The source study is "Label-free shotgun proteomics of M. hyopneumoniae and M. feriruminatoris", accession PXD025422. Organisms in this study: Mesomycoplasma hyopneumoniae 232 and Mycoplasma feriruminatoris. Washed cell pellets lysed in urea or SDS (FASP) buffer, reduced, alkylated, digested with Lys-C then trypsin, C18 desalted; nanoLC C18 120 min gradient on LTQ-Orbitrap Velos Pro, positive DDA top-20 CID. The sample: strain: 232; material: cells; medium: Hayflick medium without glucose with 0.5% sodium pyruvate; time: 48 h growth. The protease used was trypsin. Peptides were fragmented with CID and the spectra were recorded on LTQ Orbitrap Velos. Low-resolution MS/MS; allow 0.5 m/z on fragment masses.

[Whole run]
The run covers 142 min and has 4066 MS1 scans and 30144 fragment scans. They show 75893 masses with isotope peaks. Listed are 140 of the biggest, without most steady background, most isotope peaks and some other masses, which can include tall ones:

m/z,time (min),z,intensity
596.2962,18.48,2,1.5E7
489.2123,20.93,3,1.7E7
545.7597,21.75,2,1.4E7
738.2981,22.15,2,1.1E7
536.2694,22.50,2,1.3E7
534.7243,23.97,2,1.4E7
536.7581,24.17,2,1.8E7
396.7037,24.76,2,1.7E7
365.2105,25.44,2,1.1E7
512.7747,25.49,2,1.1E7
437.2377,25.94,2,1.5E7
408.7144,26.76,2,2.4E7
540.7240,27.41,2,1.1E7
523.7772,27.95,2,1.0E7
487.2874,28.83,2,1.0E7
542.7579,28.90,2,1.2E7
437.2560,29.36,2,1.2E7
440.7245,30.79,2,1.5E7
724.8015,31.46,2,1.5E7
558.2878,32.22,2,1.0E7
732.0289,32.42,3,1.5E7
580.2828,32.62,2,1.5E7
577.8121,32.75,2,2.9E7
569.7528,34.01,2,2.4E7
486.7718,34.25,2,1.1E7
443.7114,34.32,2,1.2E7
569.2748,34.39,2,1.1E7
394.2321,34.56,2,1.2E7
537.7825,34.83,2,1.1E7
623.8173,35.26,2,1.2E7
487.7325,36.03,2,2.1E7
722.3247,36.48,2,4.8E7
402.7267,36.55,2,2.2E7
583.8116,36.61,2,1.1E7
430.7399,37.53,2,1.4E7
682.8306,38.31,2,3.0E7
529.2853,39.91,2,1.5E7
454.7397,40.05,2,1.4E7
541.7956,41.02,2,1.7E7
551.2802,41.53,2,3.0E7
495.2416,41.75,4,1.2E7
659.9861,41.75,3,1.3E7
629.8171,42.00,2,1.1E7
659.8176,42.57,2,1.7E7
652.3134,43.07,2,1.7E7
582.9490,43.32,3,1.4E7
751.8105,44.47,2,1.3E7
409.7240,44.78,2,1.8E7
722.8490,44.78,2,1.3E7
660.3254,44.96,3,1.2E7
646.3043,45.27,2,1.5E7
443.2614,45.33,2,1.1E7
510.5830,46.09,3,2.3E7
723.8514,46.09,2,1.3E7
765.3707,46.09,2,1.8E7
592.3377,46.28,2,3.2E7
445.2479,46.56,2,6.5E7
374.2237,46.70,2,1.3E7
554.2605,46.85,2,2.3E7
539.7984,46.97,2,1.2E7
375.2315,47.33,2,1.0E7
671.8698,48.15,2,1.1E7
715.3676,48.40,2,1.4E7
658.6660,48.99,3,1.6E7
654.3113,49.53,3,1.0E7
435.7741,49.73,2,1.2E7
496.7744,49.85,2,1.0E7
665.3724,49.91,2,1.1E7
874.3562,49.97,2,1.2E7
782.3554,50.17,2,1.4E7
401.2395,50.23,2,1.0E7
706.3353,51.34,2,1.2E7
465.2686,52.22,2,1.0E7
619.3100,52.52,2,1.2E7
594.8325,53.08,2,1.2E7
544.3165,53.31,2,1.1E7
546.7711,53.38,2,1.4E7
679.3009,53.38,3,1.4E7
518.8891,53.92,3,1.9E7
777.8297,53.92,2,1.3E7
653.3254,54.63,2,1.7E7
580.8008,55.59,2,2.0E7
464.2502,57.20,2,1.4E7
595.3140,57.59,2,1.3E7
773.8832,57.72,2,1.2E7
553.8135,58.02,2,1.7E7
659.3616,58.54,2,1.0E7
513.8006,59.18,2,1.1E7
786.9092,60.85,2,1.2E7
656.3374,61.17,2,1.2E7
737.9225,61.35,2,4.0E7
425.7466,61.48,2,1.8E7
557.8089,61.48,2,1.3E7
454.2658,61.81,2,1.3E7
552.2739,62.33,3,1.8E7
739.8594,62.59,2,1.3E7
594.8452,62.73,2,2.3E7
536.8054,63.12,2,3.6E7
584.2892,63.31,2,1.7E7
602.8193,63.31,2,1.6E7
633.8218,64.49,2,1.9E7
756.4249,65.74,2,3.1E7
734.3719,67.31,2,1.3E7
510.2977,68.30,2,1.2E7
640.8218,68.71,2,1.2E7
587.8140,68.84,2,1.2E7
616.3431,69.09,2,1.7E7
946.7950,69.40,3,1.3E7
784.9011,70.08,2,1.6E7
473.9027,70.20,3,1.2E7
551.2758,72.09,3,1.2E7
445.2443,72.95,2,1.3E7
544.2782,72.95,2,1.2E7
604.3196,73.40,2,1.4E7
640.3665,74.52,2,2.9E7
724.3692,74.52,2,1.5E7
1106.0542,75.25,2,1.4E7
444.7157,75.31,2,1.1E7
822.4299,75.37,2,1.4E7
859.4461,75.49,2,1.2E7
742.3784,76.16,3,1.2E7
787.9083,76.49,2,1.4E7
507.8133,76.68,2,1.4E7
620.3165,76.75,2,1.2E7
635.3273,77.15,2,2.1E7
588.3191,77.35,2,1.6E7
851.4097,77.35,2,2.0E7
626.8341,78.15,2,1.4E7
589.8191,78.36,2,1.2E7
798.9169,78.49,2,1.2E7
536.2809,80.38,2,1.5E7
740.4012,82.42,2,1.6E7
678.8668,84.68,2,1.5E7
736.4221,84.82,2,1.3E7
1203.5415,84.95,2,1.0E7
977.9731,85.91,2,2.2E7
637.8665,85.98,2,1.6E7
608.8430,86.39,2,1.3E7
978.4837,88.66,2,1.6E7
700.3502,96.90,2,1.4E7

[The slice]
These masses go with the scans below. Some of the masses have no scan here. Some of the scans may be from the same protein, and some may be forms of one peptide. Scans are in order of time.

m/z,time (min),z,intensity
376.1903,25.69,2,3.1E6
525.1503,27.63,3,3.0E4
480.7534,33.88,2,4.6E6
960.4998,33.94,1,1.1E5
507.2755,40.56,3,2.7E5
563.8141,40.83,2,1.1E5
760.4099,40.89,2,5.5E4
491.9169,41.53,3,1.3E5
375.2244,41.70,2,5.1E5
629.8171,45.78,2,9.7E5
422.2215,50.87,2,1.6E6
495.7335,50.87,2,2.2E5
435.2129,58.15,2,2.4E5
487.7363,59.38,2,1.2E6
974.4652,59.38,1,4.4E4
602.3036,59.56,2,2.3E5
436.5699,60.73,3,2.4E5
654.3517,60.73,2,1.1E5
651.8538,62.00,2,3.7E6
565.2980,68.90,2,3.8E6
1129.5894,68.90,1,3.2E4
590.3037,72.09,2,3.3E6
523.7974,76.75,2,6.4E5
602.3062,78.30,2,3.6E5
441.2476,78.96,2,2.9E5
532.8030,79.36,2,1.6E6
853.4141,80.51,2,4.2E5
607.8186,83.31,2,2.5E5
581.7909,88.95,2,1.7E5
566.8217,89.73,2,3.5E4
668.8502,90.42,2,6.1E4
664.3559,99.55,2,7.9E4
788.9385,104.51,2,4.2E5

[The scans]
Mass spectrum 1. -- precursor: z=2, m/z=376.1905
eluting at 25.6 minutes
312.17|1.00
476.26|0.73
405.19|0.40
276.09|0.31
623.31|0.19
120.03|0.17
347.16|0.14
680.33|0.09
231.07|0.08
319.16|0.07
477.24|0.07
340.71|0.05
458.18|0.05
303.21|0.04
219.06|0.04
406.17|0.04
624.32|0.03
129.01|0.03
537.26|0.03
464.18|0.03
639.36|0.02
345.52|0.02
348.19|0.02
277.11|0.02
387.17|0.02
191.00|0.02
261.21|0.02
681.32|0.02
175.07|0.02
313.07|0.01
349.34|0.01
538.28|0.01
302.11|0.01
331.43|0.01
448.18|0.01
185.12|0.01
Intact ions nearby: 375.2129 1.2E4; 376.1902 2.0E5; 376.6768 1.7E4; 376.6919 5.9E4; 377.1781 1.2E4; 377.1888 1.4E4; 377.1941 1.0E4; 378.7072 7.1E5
Best candidate: AGFAETR 99%
Fragment assignments: {"175.07": "y1+", "405.19": "y3+", "476.26": "y4+", "623.31": "y5+", "312.17": "y5++", "680.33": "y6+", "340.71": "y6++", "129.01": "b2+", "347.16": "b4+", "387.17": "y3-H2O+", "319.16": "a4+", "276.09": "b3+ or y2+", "120.03": "immonium F", "406.17": "y3+ iso1", "477.24": "y4+ iso1", "624.32": "y5+ iso1", "681.32": "y6+ iso1"}

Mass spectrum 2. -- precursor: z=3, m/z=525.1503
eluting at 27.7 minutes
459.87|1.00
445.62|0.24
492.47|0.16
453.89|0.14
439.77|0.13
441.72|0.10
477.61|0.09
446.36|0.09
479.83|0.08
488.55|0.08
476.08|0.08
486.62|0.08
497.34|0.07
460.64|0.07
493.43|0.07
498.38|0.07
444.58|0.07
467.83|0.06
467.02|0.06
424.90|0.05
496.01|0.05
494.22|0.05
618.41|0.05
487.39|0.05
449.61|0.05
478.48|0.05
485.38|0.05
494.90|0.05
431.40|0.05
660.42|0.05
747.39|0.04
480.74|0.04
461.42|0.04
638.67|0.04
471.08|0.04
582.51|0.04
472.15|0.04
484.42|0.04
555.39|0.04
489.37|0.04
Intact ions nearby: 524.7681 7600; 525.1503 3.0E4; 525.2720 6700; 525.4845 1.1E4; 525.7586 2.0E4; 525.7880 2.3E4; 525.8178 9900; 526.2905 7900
Best candidate: no peptide assigned

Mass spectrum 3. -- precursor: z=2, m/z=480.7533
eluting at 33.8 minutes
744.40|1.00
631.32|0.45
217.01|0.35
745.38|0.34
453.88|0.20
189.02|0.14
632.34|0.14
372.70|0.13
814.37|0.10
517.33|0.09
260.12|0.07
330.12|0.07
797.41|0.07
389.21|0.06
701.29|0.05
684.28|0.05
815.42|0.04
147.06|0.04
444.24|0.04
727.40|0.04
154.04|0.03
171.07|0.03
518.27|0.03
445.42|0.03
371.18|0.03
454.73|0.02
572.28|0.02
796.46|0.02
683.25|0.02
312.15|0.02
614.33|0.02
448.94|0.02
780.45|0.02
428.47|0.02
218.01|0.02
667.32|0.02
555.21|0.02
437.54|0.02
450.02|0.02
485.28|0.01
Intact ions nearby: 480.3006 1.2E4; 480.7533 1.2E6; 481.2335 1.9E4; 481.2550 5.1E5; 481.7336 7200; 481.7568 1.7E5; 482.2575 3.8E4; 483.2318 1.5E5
Best candidate: SELNQEIK 99%
Fragment assignments: {"147.06": "y1+", "260.12": "y2+", "389.21": "y3+", "517.33": "y4+", "631.32": "y5+", "744.40": "y6+", "372.70": "y6++", "217.01": "b2+", "330.12": "b3+", "444.24": "b4+", "572.28": "b5+", "701.29": "b6+", "814.37": "b7+", "371.18": "y3-H2O+", "727.40": "y6-NH3+", "312.15": "b3-H2O+", "555.21": "b5-NH3+", "683.25": "b6-H2O+", "684.28": "b6-NH3+", "796.46": "b7-H2O+", "797.41": "b7-NH3+", "189.02": "a2+", "518.27": "y4+ iso1", "632.34": "y5+ iso1", "745.38": "y6+ iso1", "815.42": "b7+ iso1"}

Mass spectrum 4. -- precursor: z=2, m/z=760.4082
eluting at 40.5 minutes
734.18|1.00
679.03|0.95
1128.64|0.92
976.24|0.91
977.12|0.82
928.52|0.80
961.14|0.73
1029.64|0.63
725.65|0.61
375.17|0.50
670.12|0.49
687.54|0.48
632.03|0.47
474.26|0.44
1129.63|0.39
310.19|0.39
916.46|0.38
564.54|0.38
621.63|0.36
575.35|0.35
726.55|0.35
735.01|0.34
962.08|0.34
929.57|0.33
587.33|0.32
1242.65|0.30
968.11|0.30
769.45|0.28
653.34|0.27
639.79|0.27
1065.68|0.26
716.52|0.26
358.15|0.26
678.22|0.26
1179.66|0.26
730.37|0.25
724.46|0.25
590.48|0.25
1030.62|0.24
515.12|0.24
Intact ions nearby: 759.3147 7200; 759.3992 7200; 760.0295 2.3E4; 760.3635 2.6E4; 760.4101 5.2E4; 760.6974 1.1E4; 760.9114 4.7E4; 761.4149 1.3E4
Best candidate: QLVNHGHFLVNNK 99%
Fragment assignments: {"375.17": "y3+", "474.26": "y4+", "587.33": "y5+", "928.52": "y8+", "1065.68": "y9+", "1179.66": "y10+", "590.48": "y10++", "639.79": "y11++", "687.54": "b12++", "358.15": "y3-NH3+", "575.35": "b5-NH3+", "769.45": "b7-NH3+", "916.46": "b8-NH3+", "1242.65": "b11-NH3+", "929.57": "y8+ iso1"}

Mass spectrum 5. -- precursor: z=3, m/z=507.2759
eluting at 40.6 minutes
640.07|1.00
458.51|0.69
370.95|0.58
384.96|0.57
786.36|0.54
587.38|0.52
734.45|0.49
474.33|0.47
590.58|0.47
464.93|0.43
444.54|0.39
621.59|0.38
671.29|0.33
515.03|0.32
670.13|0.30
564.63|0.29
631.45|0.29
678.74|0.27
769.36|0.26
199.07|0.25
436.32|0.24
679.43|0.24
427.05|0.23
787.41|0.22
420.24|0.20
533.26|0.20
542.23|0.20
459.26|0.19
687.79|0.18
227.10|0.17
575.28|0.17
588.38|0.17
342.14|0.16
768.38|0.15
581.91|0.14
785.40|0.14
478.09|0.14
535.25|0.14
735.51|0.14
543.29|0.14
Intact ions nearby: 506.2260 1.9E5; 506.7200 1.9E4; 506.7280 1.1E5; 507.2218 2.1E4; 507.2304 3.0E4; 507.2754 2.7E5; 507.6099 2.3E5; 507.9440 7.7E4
Same neutral mass as scan 4, at another charge and at about the same time. The peaks in common include scan 4's y4+, y5+, y10++ and y11++.
Best candidate: QLVNHGHFLVNNK 99%
Fragment assignments: {"474.33": "y4+", "587.38": "y5+", "734.45": "y6+", "436.32": "y7++", "464.93": "y8++", "533.26": "y9++", "590.58": "y10++", "640.07": "y11++", "786.36": "b7+", "575.28": "b5-NH3+", "768.38": "b7-H2O+", "588.38": "y5+ iso1", "735.51": "y6+ iso1", "787.41": "b7+ iso1"}

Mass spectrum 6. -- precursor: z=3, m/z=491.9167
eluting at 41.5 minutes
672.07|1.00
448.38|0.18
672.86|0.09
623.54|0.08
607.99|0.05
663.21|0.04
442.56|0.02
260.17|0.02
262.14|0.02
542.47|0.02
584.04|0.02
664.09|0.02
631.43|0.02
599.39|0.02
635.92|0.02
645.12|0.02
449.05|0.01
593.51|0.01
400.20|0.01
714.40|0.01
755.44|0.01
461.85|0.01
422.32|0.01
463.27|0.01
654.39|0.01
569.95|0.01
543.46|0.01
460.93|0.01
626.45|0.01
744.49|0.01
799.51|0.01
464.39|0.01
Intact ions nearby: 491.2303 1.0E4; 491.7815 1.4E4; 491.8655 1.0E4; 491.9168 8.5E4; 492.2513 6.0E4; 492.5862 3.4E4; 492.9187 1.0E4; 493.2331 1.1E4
Best candidate: MPERSELNQEIK 99%
Fragment assignments: {"260.17": "y2+", "623.54": "y10++", "672.07": "y11++", "448.38": "y11+++", "607.99": "b10++"}

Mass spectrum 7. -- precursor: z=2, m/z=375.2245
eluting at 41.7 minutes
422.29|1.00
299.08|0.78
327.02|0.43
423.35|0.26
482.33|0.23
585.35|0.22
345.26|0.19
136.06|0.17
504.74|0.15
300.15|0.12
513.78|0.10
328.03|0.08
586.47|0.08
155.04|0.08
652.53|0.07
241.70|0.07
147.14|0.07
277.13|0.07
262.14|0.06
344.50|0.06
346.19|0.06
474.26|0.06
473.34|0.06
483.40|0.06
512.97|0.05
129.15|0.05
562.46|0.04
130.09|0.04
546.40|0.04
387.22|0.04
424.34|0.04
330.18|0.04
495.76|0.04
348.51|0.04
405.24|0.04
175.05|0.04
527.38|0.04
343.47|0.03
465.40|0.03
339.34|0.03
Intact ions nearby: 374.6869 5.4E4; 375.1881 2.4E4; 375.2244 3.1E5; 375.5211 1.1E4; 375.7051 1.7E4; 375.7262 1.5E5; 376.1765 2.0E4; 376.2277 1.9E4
Best candidate: PGLHGLR 98%
Fragment assignments: {"175.05": "y1+", "345.26": "y3+", "482.33": "y4+", "652.53": "y6+", "327.02": "y6++", "155.04": "b2+", "405.24": "b4+", "387.22": "b4-H2O+", "483.40": "y4+ iso1"}

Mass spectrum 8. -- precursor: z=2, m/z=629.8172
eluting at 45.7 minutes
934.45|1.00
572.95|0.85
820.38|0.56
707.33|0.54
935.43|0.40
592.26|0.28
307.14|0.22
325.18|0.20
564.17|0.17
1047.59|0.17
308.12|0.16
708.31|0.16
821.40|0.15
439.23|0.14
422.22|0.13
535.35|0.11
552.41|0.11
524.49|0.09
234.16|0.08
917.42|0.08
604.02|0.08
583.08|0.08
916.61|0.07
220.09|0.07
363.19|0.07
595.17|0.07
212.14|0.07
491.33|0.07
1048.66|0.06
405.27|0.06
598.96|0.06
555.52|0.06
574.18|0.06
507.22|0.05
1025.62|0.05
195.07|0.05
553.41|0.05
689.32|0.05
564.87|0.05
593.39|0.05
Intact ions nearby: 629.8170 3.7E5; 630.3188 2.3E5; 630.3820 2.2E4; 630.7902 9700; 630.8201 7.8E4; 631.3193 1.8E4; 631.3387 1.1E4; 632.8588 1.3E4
Best candidate: NPLNLDTQESK 99%
Fragment assignments: {"234.16": "y2+", "363.19": "y3+", "491.33": "y4+", "592.26": "y5+", "707.33": "y6+", "820.38": "y7+", "934.45": "y8+", "1047.59": "y9+", "524.49": "y9++", "572.95": "y10++", "212.14": "b2+", "325.18": "b3+", "439.23": "b4+", "552.41": "b5+", "1025.62": "b9+", "689.32": "y6-H2O+", "917.42": "y8-NH3+", "195.07": "b2-NH3+", "307.14": "b3-H2O+", "422.22": "b4-NH3+", "535.35": "b5-NH3+", "553.41": "b5+ iso1", "593.39": "y5+ iso1", "708.31": "y6+ iso1", "821.40": "y7+ iso1", "935.43": "y8+ iso1", "1048.66": "y9+ iso1"}

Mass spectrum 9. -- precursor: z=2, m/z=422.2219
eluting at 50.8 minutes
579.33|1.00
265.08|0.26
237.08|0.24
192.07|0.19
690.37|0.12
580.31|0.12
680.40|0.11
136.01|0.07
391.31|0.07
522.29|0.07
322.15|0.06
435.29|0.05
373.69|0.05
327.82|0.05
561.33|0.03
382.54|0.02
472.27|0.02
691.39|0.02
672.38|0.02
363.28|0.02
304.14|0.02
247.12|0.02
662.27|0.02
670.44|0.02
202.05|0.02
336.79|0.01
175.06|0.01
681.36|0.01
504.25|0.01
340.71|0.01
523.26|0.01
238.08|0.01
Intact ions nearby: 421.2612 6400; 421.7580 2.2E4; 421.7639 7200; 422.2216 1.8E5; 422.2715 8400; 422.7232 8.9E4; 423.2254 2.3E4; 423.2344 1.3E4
Best candidate: YTGSIFR 99%
Fragment assignments: {"435.29": "y3+", "579.33": "y5+", "680.40": "y6+", "265.08": "b2+", "561.33": "y5-H2O+", "247.12": "b2-H2O+", "391.31": "b4-H2O+", "237.08": "a2+", "580.31": "y5+ iso1", "681.36": "y6+ iso1"}

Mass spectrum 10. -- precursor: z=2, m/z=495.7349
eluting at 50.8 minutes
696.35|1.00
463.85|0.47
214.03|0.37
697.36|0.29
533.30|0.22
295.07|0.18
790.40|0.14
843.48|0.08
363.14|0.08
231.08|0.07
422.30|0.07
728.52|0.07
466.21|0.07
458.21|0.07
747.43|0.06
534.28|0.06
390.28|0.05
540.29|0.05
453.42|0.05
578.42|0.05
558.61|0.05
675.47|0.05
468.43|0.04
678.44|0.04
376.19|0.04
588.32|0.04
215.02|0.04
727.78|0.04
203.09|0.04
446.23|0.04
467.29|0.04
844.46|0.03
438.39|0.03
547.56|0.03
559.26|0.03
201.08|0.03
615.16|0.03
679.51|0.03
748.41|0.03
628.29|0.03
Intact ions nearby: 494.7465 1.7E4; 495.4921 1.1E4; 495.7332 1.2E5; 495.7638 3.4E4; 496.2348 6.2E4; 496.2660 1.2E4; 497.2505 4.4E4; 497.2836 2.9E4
Best candidate: FM[+15.9949]YGLSEK 98%
Fragment assignments: {"363.14": "y3+", "533.30": "y5+", "696.35": "y6+", "843.48": "y7+", "422.30": "y7++", "295.07": "b2+", "458.21": "b3+", "628.29": "b5+", "678.44": "y6-H2O+", "534.28": "y5+ iso1", "697.36": "y6+ iso1"}

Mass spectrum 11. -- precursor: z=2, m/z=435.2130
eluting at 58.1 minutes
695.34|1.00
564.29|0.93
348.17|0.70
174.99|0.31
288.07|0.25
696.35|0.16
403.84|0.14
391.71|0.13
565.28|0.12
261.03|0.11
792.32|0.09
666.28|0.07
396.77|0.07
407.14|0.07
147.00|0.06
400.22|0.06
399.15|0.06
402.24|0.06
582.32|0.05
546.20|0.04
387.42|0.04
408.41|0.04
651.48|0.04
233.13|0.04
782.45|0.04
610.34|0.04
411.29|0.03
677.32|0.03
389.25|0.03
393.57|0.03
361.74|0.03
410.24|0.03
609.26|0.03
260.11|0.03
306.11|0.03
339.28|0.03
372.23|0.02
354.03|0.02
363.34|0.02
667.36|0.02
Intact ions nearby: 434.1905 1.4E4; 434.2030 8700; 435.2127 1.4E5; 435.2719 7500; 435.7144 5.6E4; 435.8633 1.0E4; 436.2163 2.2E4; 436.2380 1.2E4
Best candidate: SSMEFLR 98%
Fragment assignments: {"564.29": "y4+", "695.34": "y5+", "348.17": "y5++", "782.45": "y6+", "391.71": "y6++", "306.11": "b3+", "582.32": "b5+", "546.20": "y4-H2O+", "147.00": "a2+", "407.14": "a4+", "174.99": "b2+ or y1+", "288.07": "y2+ or b3-H2O+", "565.28": "y4+ iso1", "696.35": "y5+ iso1"}

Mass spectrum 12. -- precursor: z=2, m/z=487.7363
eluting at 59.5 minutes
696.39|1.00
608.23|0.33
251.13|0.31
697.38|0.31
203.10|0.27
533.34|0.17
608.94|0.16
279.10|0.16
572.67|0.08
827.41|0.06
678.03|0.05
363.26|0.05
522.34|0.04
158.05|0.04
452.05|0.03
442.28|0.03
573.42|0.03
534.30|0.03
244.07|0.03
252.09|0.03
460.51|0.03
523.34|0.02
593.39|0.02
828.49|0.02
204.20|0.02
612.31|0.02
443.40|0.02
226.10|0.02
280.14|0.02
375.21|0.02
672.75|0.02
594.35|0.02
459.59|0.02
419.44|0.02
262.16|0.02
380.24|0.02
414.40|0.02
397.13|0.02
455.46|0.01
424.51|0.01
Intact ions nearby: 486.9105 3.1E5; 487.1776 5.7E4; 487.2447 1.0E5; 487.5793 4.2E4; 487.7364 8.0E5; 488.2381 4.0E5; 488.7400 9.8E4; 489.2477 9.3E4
Against scan 10, this peptide measures about 16.00 Da lighter. The peaks in common include scan 10's y3+, y5+ and y6+. Moved by the same mass: that scan's b2+ to 279.10, b3+ to 442.28, b5+ to 612.31, y7+ to 827.41.
Best candidate: FMYGLSEK 99%
Fragment assignments: {"363.26": "y3+", "533.34": "y5+", "696.39": "y6+", "827.41": "y7+", "279.10": "b2+", "442.28": "b3+", "612.31": "b5+", "251.13": "a2+", "534.30": "y5+ iso1", "697.38": "y6+ iso1"}

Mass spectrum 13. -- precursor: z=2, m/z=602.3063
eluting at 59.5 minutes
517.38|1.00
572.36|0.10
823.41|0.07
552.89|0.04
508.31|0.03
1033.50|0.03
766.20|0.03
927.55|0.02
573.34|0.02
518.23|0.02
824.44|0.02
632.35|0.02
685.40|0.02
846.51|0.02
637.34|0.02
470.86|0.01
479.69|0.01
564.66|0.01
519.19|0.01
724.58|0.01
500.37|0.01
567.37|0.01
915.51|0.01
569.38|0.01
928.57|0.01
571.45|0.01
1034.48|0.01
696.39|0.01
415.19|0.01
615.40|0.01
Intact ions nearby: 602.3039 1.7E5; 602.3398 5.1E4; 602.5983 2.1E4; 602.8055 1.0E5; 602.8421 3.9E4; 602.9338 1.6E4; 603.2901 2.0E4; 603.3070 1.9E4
Best candidate: VAPLGEEFREG 99%
Fragment assignments: {"508.31": "y4+", "823.41": "y7+", "1033.50": "y9+", "517.38": "y9++", "552.89": "y10++", "567.37": "b6+", "696.39": "b7+", "824.44": "y7+ iso1", "1034.48": "y9+ iso1"}

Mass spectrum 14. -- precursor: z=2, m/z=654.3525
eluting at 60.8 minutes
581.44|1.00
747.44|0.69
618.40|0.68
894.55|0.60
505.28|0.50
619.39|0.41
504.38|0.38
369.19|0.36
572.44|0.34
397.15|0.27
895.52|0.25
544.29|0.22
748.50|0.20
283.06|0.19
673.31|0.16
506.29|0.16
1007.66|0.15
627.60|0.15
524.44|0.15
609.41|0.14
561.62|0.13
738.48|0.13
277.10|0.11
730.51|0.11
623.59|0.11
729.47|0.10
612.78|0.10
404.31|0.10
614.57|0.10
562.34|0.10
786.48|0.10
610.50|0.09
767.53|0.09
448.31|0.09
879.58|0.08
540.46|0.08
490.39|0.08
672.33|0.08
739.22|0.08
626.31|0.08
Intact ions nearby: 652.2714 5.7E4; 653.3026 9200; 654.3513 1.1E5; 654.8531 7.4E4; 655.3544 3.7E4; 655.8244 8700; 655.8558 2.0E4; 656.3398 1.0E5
Best candidate: QGDIFELTTRK 99%
Fragment assignments: {"404.31": "y3+", "505.28": "y4+", "618.40": "y5+", "747.44": "y6+", "894.55": "y7+", "1007.66": "y8+", "504.38": "y8++", "729.47": "y6-H2O+", "283.06": "b3-H2O+", "397.15": "b4-NH3+", "544.29": "b5-NH3+", "672.33": "b6-H2O+", "673.31": "b6-NH3+", "786.48": "b7-NH3+", "581.44": "b10++ or y10-H2O++", "506.29": "y4+ iso1", "748.50": "y6+ iso1", "895.52": "y7+ iso1"}

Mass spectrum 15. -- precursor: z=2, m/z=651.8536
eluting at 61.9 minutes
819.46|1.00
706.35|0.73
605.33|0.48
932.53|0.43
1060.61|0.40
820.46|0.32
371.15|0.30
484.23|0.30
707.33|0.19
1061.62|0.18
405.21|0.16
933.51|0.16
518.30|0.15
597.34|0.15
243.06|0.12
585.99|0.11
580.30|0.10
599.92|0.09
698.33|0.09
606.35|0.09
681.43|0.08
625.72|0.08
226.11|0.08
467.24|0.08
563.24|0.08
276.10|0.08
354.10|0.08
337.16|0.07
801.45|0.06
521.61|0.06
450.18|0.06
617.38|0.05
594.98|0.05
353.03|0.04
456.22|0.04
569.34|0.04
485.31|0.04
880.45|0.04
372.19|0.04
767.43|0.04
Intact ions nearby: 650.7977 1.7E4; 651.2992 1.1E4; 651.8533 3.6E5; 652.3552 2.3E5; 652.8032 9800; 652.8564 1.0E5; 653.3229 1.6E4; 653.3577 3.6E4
Best candidate: NQQILTSLETR 99%
Fragment assignments: {"276.10": "y2+", "405.21": "y3+", "518.30": "y4+", "605.33": "y5+", "706.35": "y6+", "819.46": "y7+", "932.53": "y8+", "1060.61": "y9+", "594.98": "y10++", "243.06": "b2+", "371.15": "b3+", "484.23": "b4+", "597.34": "b5+", "698.33": "b6+", "801.45": "y7-H2O+", "585.99": "y10-H2O++", "226.11": "b2-NH3+", "353.03": "b3-H2O+", "354.10": "b3-NH3+", "467.24": "b4-NH3+", "580.30": "b5-NH3+", "681.43": "b6-NH3+", "767.43": "b7-H2O+", "880.45": "b8-H2O+", "456.22": "a4+", "569.34": "a5+", "372.19": "b3+ iso1", "485.31": "b4+ iso1", "606.35": "y5+ iso1", "707.33": "y6+ iso1", "820.46": "y7+ iso1", "933.51": "y8+ iso1", "1061.62": "y9+ iso1"}

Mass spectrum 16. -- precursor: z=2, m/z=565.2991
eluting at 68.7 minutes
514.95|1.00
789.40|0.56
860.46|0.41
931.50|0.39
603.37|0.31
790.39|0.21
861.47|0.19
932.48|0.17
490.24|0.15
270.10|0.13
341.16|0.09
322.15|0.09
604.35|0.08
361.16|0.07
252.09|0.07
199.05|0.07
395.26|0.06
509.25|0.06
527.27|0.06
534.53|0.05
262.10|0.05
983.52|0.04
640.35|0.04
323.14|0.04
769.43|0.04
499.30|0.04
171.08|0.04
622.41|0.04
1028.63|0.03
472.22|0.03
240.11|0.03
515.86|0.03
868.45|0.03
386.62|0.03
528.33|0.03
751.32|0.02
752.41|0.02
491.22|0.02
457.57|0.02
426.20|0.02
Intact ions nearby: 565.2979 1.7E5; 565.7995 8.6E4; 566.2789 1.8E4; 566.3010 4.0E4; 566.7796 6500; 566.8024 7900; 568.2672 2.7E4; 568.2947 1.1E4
Best candidate: TPAAWLEVDK 99%
Fragment assignments: {"262.10": "y2+", "361.16": "y3+", "490.24": "y4+", "603.37": "y5+", "789.40": "y6+", "395.26": "y6++", "860.46": "y7+", "931.50": "y8+", "1028.63": "y9+", "514.95": "y9++", "199.05": "b2+", "270.10": "b3+", "341.16": "b4+", "527.27": "b5+", "640.35": "b6+", "769.43": "b7+", "868.45": "b8+", "983.52": "b9+", "472.22": "y4-H2O+", "252.09": "b3-H2O+", "509.25": "b5-H2O+", "622.41": "b6-H2O+", "751.32": "b7-H2O+", "171.08": "a2+", "499.30": "a5+", "491.22": "y4+ iso1", "604.35": "y5+ iso1", "790.39": "y6+ iso1", "861.47": "y7+ iso1", "932.48": "y8+ iso1"}

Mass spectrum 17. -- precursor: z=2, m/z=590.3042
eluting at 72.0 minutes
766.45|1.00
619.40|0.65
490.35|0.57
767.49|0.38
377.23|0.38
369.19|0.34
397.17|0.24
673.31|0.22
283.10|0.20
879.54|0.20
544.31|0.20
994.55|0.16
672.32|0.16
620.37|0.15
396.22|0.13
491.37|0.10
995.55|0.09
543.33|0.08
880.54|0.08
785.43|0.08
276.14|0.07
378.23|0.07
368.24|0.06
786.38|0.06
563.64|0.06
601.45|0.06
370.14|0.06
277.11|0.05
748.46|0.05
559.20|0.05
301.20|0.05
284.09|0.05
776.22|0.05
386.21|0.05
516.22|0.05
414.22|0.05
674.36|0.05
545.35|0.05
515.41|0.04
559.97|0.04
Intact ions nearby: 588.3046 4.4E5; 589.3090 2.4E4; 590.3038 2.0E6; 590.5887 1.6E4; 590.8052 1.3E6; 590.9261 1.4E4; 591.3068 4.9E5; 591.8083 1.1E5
Against scan 14, this peptide measures about 128.10 Da lighter. Moved by the same mass: scan 14's y3+ to 276.14 (y2+ here), y4+ to 377.23 (y3+ here), y5+ to 490.35 (y4+ here), y6+ to 619.40 (y5+ here), y7+ to 766.45 (y6+ here).
Best candidate: QGDIFELTTR 99%
Fragment assignments: {"276.14": "y2+", "377.23": "y3+", "490.35": "y4+", "619.40": "y5+", "766.45": "y6+", "879.54": "y7+", "994.55": "y8+", "301.20": "b3+", "414.22": "b4+", "601.45": "y5-H2O+", "748.46": "y6-H2O+", "283.10": "b3-H2O+", "396.22": "b4-H2O+", "397.17": "b4-NH3+", "543.33": "b5-H2O+", "544.31": "b5-NH3+", "672.32": "b6-H2O+", "673.31": "b6-NH3+", "785.43": "b7-H2O+", "386.21": "a4+", "378.23": "y3+ iso1", "491.37": "y4+ iso1", "545.35": "b5-NH3+ iso1", "620.37": "y5+ iso1", "674.36": "b6-NH3+ iso1", "767.49": "y6+ iso1", "880.54": "y7+ iso1", "995.55": "y8+ iso1"}

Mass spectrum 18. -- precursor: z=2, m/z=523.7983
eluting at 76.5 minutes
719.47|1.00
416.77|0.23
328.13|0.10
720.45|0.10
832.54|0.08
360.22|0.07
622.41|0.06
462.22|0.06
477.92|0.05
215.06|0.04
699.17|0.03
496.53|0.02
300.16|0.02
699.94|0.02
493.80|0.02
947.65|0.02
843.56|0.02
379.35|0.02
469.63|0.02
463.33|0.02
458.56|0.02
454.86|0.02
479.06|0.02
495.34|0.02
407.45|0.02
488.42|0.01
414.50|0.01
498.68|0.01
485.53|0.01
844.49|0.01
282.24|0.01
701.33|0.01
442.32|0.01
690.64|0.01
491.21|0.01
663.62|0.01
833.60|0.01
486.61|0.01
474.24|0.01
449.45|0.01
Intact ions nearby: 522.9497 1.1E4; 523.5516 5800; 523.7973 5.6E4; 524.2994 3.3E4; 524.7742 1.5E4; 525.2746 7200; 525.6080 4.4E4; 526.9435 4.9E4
Best candidate: VDIPSFQLK 99%
Fragment assignments: {"622.41": "y5+", "719.47": "y6+", "360.22": "y6++", "832.54": "y7+", "416.77": "y7++", "215.06": "b2+", "328.13": "b3+", "300.16": "a3+", "720.45": "y6+ iso1", "833.60": "y7+ iso1"}

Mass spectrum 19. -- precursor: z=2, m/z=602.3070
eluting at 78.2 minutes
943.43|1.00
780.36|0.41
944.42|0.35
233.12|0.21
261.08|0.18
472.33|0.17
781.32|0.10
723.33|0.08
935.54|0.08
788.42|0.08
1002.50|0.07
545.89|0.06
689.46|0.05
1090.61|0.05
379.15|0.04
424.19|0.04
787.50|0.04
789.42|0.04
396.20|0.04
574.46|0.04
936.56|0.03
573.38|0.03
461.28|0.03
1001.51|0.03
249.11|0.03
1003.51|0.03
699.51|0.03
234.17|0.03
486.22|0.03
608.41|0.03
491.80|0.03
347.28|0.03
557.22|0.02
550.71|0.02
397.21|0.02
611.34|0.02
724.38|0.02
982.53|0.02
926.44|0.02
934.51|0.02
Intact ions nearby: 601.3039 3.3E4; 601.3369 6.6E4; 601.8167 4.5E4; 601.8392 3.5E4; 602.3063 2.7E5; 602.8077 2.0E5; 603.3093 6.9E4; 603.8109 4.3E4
Best candidate: LFYGDFNSLK 99%
Fragment assignments: {"347.28": "y3+", "461.28": "y4+", "608.41": "y5+", "723.33": "y6+", "780.36": "y7+", "943.43": "y8+", "472.33": "y8++", "1090.61": "y9+", "545.89": "y9++", "261.08": "b2+", "424.19": "b3+", "233.12": "a2+", "396.20": "a3+", "724.38": "y6+ iso1", "781.32": "y7+ iso1"}

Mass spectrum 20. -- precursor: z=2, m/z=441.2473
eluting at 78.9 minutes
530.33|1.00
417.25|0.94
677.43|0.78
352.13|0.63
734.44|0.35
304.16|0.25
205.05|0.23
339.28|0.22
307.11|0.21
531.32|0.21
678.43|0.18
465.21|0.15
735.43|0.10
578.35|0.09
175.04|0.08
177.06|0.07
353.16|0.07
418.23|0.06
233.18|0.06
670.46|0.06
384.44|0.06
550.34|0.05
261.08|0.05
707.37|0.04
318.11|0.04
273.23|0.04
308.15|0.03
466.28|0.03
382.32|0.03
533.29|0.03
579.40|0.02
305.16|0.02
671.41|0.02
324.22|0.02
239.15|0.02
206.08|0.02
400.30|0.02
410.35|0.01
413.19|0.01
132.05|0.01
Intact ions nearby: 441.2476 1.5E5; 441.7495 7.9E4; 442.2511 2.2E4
Best candidate: FGFILER 99%
Fragment assignments: {"175.04": "y1+", "304.16": "y2+", "417.25": "y3+", "530.33": "y4+", "677.43": "y5+", "339.28": "y5++", "734.44": "y6+", "205.05": "b2+", "352.13": "b3+", "465.21": "b4+", "578.35": "b5+", "707.37": "b6+", "177.06": "a2+", "324.22": "a3+", "550.34": "a5+", "353.16": "b3+ iso1", "418.23": "y3+ iso1", "466.28": "b4+ iso1", "531.32": "y4+ iso1", "579.40": "b5+ iso1", "678.43": "y5+ iso1", "735.43": "y6+ iso1"}

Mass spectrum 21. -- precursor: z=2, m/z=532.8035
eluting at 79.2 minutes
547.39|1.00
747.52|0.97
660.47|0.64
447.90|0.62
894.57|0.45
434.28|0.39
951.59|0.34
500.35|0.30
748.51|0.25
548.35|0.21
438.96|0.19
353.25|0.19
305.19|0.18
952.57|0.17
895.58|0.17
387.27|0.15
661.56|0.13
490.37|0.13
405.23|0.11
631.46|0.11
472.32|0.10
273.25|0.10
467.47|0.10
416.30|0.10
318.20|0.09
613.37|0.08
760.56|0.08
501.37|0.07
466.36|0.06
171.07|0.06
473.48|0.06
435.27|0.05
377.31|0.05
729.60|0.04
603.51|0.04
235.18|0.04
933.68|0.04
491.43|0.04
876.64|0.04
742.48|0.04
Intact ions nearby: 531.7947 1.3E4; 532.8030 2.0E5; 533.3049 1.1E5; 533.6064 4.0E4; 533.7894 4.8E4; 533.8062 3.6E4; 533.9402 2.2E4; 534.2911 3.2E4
Best candidate: LGFSILETGK 99%
Fragment assignments: {"305.19": "y3+", "434.28": "y4+", "547.39": "y5+", "660.47": "y6+", "747.52": "y7+", "894.57": "y8+", "447.90": "y8++", "951.59": "y9+", "171.07": "b2+", "318.20": "b3+", "405.23": "b4+", "631.46": "b6+", "760.56": "b7+", "416.30": "y4-H2O+", "729.60": "y7-H2O+", "876.64": "y8-H2O+", "438.96": "y8-H2O++", "933.68": "y9-H2O+", "467.47": "y9-H2O++", "387.27": "b4-H2O+", "500.35": "b5-H2O+", "613.37": "b6-H2O+", "742.48": "b7-H2O+", "377.31": "a4+", "490.37": "a5+", "603.51": "a6+", "435.27": "y4+ iso1", "548.35": "y5+ iso1", "661.56": "y6+ iso1", "748.51": "y7+ iso1", "895.58": "y8+ iso1", "952.57": "y9+ iso1"}

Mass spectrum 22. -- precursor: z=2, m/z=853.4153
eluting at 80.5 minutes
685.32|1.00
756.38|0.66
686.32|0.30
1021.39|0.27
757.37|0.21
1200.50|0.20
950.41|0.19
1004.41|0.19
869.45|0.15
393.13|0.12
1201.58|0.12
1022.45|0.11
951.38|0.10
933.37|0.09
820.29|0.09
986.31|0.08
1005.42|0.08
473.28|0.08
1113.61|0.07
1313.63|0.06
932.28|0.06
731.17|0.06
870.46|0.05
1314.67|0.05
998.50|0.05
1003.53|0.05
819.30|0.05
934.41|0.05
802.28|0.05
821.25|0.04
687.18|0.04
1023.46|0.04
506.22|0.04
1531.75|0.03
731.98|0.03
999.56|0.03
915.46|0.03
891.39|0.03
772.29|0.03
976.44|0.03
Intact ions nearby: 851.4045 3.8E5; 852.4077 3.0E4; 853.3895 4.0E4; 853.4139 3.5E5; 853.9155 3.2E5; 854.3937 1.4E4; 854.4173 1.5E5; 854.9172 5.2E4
Best candidate: NMFISDEIAPDGQLR 99%
Fragment assignments: {"473.28": "y4+", "685.32": "y6+", "756.38": "y7+", "869.45": "y8+", "998.50": "y9+", "1113.61": "y10+", "1200.50": "y11+", "1313.63": "y12+", "393.13": "b3+", "506.22": "b4+", "950.41": "b8+", "1021.39": "b9+", "1531.75": "b14+", "819.30": "b7-H2O+", "820.29": "b7-NH3+", "932.28": "b8-H2O+", "933.37": "b8-NH3+", "1003.53": "b9-H2O+", "1004.41": "b9-NH3+", "686.32": "y6+ iso1", "757.37": "y7+ iso1", "821.25": "b7-NH3+ iso1", "870.46": "y8+ iso1", "934.41": "b8-NH3+ iso1", "951.38": "b8+ iso1", "999.56": "y9+ iso1", "1005.42": "b9-NH3+ iso1", "1022.45": "b9+ iso1", "1201.58": "y11+ iso1", "1314.67": "y12+ iso1"}

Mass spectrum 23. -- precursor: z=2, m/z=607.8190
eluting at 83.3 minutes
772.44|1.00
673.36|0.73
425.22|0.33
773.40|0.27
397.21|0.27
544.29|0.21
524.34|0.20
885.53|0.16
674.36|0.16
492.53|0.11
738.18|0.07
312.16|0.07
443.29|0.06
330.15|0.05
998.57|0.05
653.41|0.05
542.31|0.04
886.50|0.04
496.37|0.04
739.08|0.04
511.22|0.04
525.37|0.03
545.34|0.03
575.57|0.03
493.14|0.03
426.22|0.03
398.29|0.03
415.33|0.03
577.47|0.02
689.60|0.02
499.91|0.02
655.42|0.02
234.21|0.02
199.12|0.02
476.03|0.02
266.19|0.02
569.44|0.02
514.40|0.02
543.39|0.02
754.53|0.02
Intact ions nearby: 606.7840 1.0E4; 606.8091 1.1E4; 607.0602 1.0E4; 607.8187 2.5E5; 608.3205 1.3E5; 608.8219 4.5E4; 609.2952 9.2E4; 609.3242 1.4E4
Best candidate: ESLIVEFYSK 99%
Fragment assignments: {"234.21": "y2+", "397.21": "y3+", "544.29": "y4+", "673.36": "y5+", "772.44": "y6+", "885.53": "y7+", "998.57": "y8+", "499.91": "y8++", "330.15": "b3+", "443.29": "b4+", "542.31": "b5+", "655.42": "y5-H2O+", "199.12": "b2-H2O+", "312.16": "b3-H2O+", "425.22": "b4-H2O+", "524.34": "b5-H2O+", "653.41": "b6-H2O+", "415.33": "a4+", "398.29": "y3+ iso1", "525.37": "b5-H2O+ iso1", "543.39": "b5+ iso1", "545.34": "y4+ iso1", "674.36": "y5+ iso1", "773.40": "y6+ iso1", "886.50": "y7+ iso1"}

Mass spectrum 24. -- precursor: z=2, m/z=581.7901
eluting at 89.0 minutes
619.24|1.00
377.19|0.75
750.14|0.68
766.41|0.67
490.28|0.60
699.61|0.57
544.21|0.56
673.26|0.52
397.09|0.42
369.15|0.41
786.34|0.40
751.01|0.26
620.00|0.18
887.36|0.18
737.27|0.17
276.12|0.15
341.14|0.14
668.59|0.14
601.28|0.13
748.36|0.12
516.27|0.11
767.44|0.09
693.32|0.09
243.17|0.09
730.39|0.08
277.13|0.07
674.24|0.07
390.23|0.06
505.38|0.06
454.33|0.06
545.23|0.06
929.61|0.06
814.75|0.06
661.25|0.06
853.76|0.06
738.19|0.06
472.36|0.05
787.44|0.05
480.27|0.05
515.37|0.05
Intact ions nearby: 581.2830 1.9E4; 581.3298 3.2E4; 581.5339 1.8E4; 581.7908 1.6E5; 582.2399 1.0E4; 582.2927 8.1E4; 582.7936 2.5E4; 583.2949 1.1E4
Against scan 17, the neutral mass is about 17.03 Da lighter. Shared peaks include scan 17's y2+, y3+, y4+, y5+ and y6+. Moved by the same mass: scan 17's b4+ to 397.09.
Best candidate: [-17.0265]-QGDIFELTTR 99%
Fragment assignments: {"276.12": "y2+", "377.19": "y3+", "490.28": "y4+", "619.24": "y5+", "766.41": "y6+", "397.09": "b4+", "544.21": "b5+", "673.26": "b6+", "786.34": "b7+", "887.36": "b8+", "472.36": "y4-H2O+", "601.28": "y5-H2O+", "748.36": "y6-H2O+", "369.15": "a4+", "545.23": "b5+ iso1", "674.24": "b6+ iso1", "767.44": "y6+ iso1", "787.44": "b7+ iso1"}

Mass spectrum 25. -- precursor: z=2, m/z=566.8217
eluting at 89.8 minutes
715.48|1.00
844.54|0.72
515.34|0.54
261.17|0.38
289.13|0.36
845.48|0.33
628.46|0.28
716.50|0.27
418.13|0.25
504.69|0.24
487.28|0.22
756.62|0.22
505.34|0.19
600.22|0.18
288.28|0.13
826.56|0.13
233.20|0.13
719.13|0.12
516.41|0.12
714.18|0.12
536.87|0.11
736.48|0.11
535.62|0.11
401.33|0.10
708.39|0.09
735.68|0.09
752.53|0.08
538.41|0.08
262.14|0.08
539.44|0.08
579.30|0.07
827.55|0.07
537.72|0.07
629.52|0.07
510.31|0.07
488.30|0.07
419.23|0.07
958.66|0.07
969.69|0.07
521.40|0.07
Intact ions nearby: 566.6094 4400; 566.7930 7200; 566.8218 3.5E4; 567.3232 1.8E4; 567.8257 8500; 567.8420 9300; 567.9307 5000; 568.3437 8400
Best candidate: SSNKDISILR 70%
Fragment assignments: {"288.28": "y2+", "401.33": "y3+", "716.50": "y6+", "844.54": "y7+", "289.13": "b3+", "826.56": "y7-H2O+", "261.17": "a3+"}

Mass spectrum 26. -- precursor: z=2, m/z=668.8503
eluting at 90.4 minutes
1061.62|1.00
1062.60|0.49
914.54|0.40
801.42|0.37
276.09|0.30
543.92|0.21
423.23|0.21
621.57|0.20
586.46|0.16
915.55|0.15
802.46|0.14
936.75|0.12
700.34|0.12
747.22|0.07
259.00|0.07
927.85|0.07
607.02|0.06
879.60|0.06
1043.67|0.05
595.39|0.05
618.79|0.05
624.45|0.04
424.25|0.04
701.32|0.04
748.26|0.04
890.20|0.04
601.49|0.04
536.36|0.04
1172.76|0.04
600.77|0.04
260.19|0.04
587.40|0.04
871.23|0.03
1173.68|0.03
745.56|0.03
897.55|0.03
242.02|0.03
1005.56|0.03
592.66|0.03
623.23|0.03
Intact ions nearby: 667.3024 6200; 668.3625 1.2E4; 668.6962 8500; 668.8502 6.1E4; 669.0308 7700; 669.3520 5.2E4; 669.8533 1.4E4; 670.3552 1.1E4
Best candidate: FQFLTNYYLK 99%
Fragment assignments: {"260.19": "y2+", "700.34": "y5+", "801.42": "y6+", "914.54": "y7+", "1061.62": "y8+", "595.39": "y9++", "276.09": "b2+", "536.36": "b4+", "1043.67": "y8-H2O+", "259.00": "b2-NH3+", "423.23": "b3+ or y3+", "586.46": "y4+ or y9-H2O++", "701.32": "y5+ iso1", "802.46": "y6+ iso1", "915.55": "y7+ iso1", "1062.60": "y8+ iso1"}

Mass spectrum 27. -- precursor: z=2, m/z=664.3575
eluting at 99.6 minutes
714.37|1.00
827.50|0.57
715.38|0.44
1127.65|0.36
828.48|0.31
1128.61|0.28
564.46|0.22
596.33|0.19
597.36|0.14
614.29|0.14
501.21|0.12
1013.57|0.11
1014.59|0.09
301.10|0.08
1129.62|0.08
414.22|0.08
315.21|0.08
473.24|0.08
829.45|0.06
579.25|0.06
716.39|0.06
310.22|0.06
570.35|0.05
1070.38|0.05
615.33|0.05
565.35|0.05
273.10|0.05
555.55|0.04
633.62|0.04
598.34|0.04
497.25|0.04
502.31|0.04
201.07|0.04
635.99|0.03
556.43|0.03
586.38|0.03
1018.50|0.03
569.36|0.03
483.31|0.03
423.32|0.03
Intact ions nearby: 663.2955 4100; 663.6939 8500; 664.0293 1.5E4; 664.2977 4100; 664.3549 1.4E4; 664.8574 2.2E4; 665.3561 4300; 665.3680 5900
Best candidate: TVNWLGSFIYK 99%
Fragment assignments: {"310.22": "y2+", "423.32": "y3+", "570.35": "y4+", "714.37": "y6+", "827.50": "y7+", "414.22": "y7++", "1013.57": "y8+", "1127.65": "y9+", "564.46": "y9++", "201.07": "b2+", "315.21": "b3+", "501.21": "b4+", "614.29": "b5+", "1018.50": "b9+", "483.31": "b4-H2O+", "596.33": "b5-H2O+", "473.24": "a4+", "586.38": "a5+", "502.31": "b4+ iso1", "615.33": "b5+ iso1", "715.38": "y6+ iso1", "828.48": "y7+ iso1", "1128.61": "y9+ iso1"}

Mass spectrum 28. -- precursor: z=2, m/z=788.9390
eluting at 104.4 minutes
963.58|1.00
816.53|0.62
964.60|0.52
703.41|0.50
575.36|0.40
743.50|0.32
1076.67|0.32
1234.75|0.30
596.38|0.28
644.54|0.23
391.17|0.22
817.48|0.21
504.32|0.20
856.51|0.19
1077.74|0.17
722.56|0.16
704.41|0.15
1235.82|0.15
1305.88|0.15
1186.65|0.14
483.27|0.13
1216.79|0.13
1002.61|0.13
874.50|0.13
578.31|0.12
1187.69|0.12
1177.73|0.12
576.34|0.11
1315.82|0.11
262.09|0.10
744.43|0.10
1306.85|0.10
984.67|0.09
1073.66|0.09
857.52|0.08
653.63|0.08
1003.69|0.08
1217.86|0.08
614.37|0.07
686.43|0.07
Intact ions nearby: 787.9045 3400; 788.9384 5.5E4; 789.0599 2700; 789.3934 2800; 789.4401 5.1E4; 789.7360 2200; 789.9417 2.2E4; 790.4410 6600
Best candidate: TGIAGTLFLQALESR 99%
Fragment assignments: {"262.09": "y2+", "391.17": "y3+", "504.32": "y4+", "575.36": "y5+", "703.41": "y6+", "816.53": "y7+", "963.58": "y8+", "1076.67": "y9+", "1177.73": "y10+", "1234.75": "y11+", "1305.88": "y12+", "653.63": "y12++", "614.37": "b7+", "874.50": "b9+", "1002.61": "b10+", "1073.66": "b11+", "1186.65": "b12+", "1315.82": "b13+", "686.43": "y6-NH3+", "1216.79": "y11-H2O+", "644.54": "y12-H2O++", "483.27": "b6-H2O+", "596.38": "b7-H2O+", "743.50": "b8-H2O+", "856.51": "b9-H2O+", "984.67": "b10-H2O+", "576.34": "y5+ iso1", "704.41": "y6+ iso1", "744.43": "b8-H2O+ iso1", "817.48": "y7+ iso1", "857.52": "b9-H2O+ iso1", "964.60": "y8+ iso1", "1003.69": "b10+ iso1", "1077.74": "y9+ iso1", "1187.69": "b12+ iso1", "1217.86": "y11-H2O+ iso1", "1235.82": "y11+ iso1", "1306.85": "y12+ iso1"}

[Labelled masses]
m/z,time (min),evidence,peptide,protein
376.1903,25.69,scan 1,AGFAETR,rpsD
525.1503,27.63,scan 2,unknown,-
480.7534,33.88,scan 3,SELNQEIK,rpsD
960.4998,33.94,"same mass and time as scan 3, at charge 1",SELNQEIK,rpsD
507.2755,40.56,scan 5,QLVNHGHFLVNNK,rpsD
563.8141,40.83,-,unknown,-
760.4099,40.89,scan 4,QLVNHGHFLVNNK,rpsD
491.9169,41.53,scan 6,MPERSELNQEIK,rpsD
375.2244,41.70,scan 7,PGLHGLR,rpsD
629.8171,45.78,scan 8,NPLNLDTQESK,lgt
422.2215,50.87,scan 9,YTGSIFR,rpsD
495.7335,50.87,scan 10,FM[+15.9949]YGLSEK,rpsD
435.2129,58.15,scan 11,SSMEFLR,lgt
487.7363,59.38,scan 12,FMYGLSEK,rpsD
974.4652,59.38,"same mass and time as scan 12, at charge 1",FMYGLSEK,rpsD
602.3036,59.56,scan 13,VAPLGEEFREG,-
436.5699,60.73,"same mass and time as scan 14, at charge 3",QGDIFELTTRK,rpsD
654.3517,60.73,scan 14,QGDIFELTTRK,rpsD
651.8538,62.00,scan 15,NQQILTSLETR,rpsD
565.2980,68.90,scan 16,TPAAWLEVDK,rpsD
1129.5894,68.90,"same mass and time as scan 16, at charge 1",TPAAWLEVDK,rpsD
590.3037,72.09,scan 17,QGDIFELTTR,rpsD
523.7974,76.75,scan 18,VDIPSFQLK,rpsD
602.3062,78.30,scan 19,LFYGDFNSLK,lgt
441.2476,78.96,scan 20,FGFILER,lgt
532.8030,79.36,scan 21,LGFSILETGK,rpsD
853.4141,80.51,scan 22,NMFISDEIAPDGQLR,lgt
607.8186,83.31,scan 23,ESLIVEFYSK,rpsD
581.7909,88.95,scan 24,[-17.0265]-QGDIFELTTR,rpsD
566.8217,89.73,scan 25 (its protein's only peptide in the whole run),SSNKDISILR (uncertain),"Uncharacterized protein (A0A654IND4), if the peptide is right (rests on one peptide)"
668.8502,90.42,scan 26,FQFLTNYYLK,lgt
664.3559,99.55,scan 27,TVNWLGSFIYK,lgt
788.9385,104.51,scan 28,TGIAGTLFLQALESR,rpsD

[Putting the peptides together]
- Scans 1, 3, 4, 5, 6, 7, 9, 10, 12, 14, 15, 16, 17, 18, 21, 23, 24 and 28: 15 peptides of Small ribosomal subunit protein uS4 (rpsD, Q5ZZW4, Mesomycoplasma hyopneumoniae). These scans cover residues 4-10, 15-24, 36-42, 61-68, 81-95, 103-109, 114-126, 128-147, 154-174 and 184-205 of its 205 residues.
- Scans 8, 11, 19, 20, 22, 26 and 27: 7 peptides of Prolipoprotein diacylglyceryl transferase (lgt, Q601C0, Mesomycoplasma hyopneumoniae). These scans cover residues 79-95, 169-194, 240-246, 271-280 and 312-322 of its 328 residues.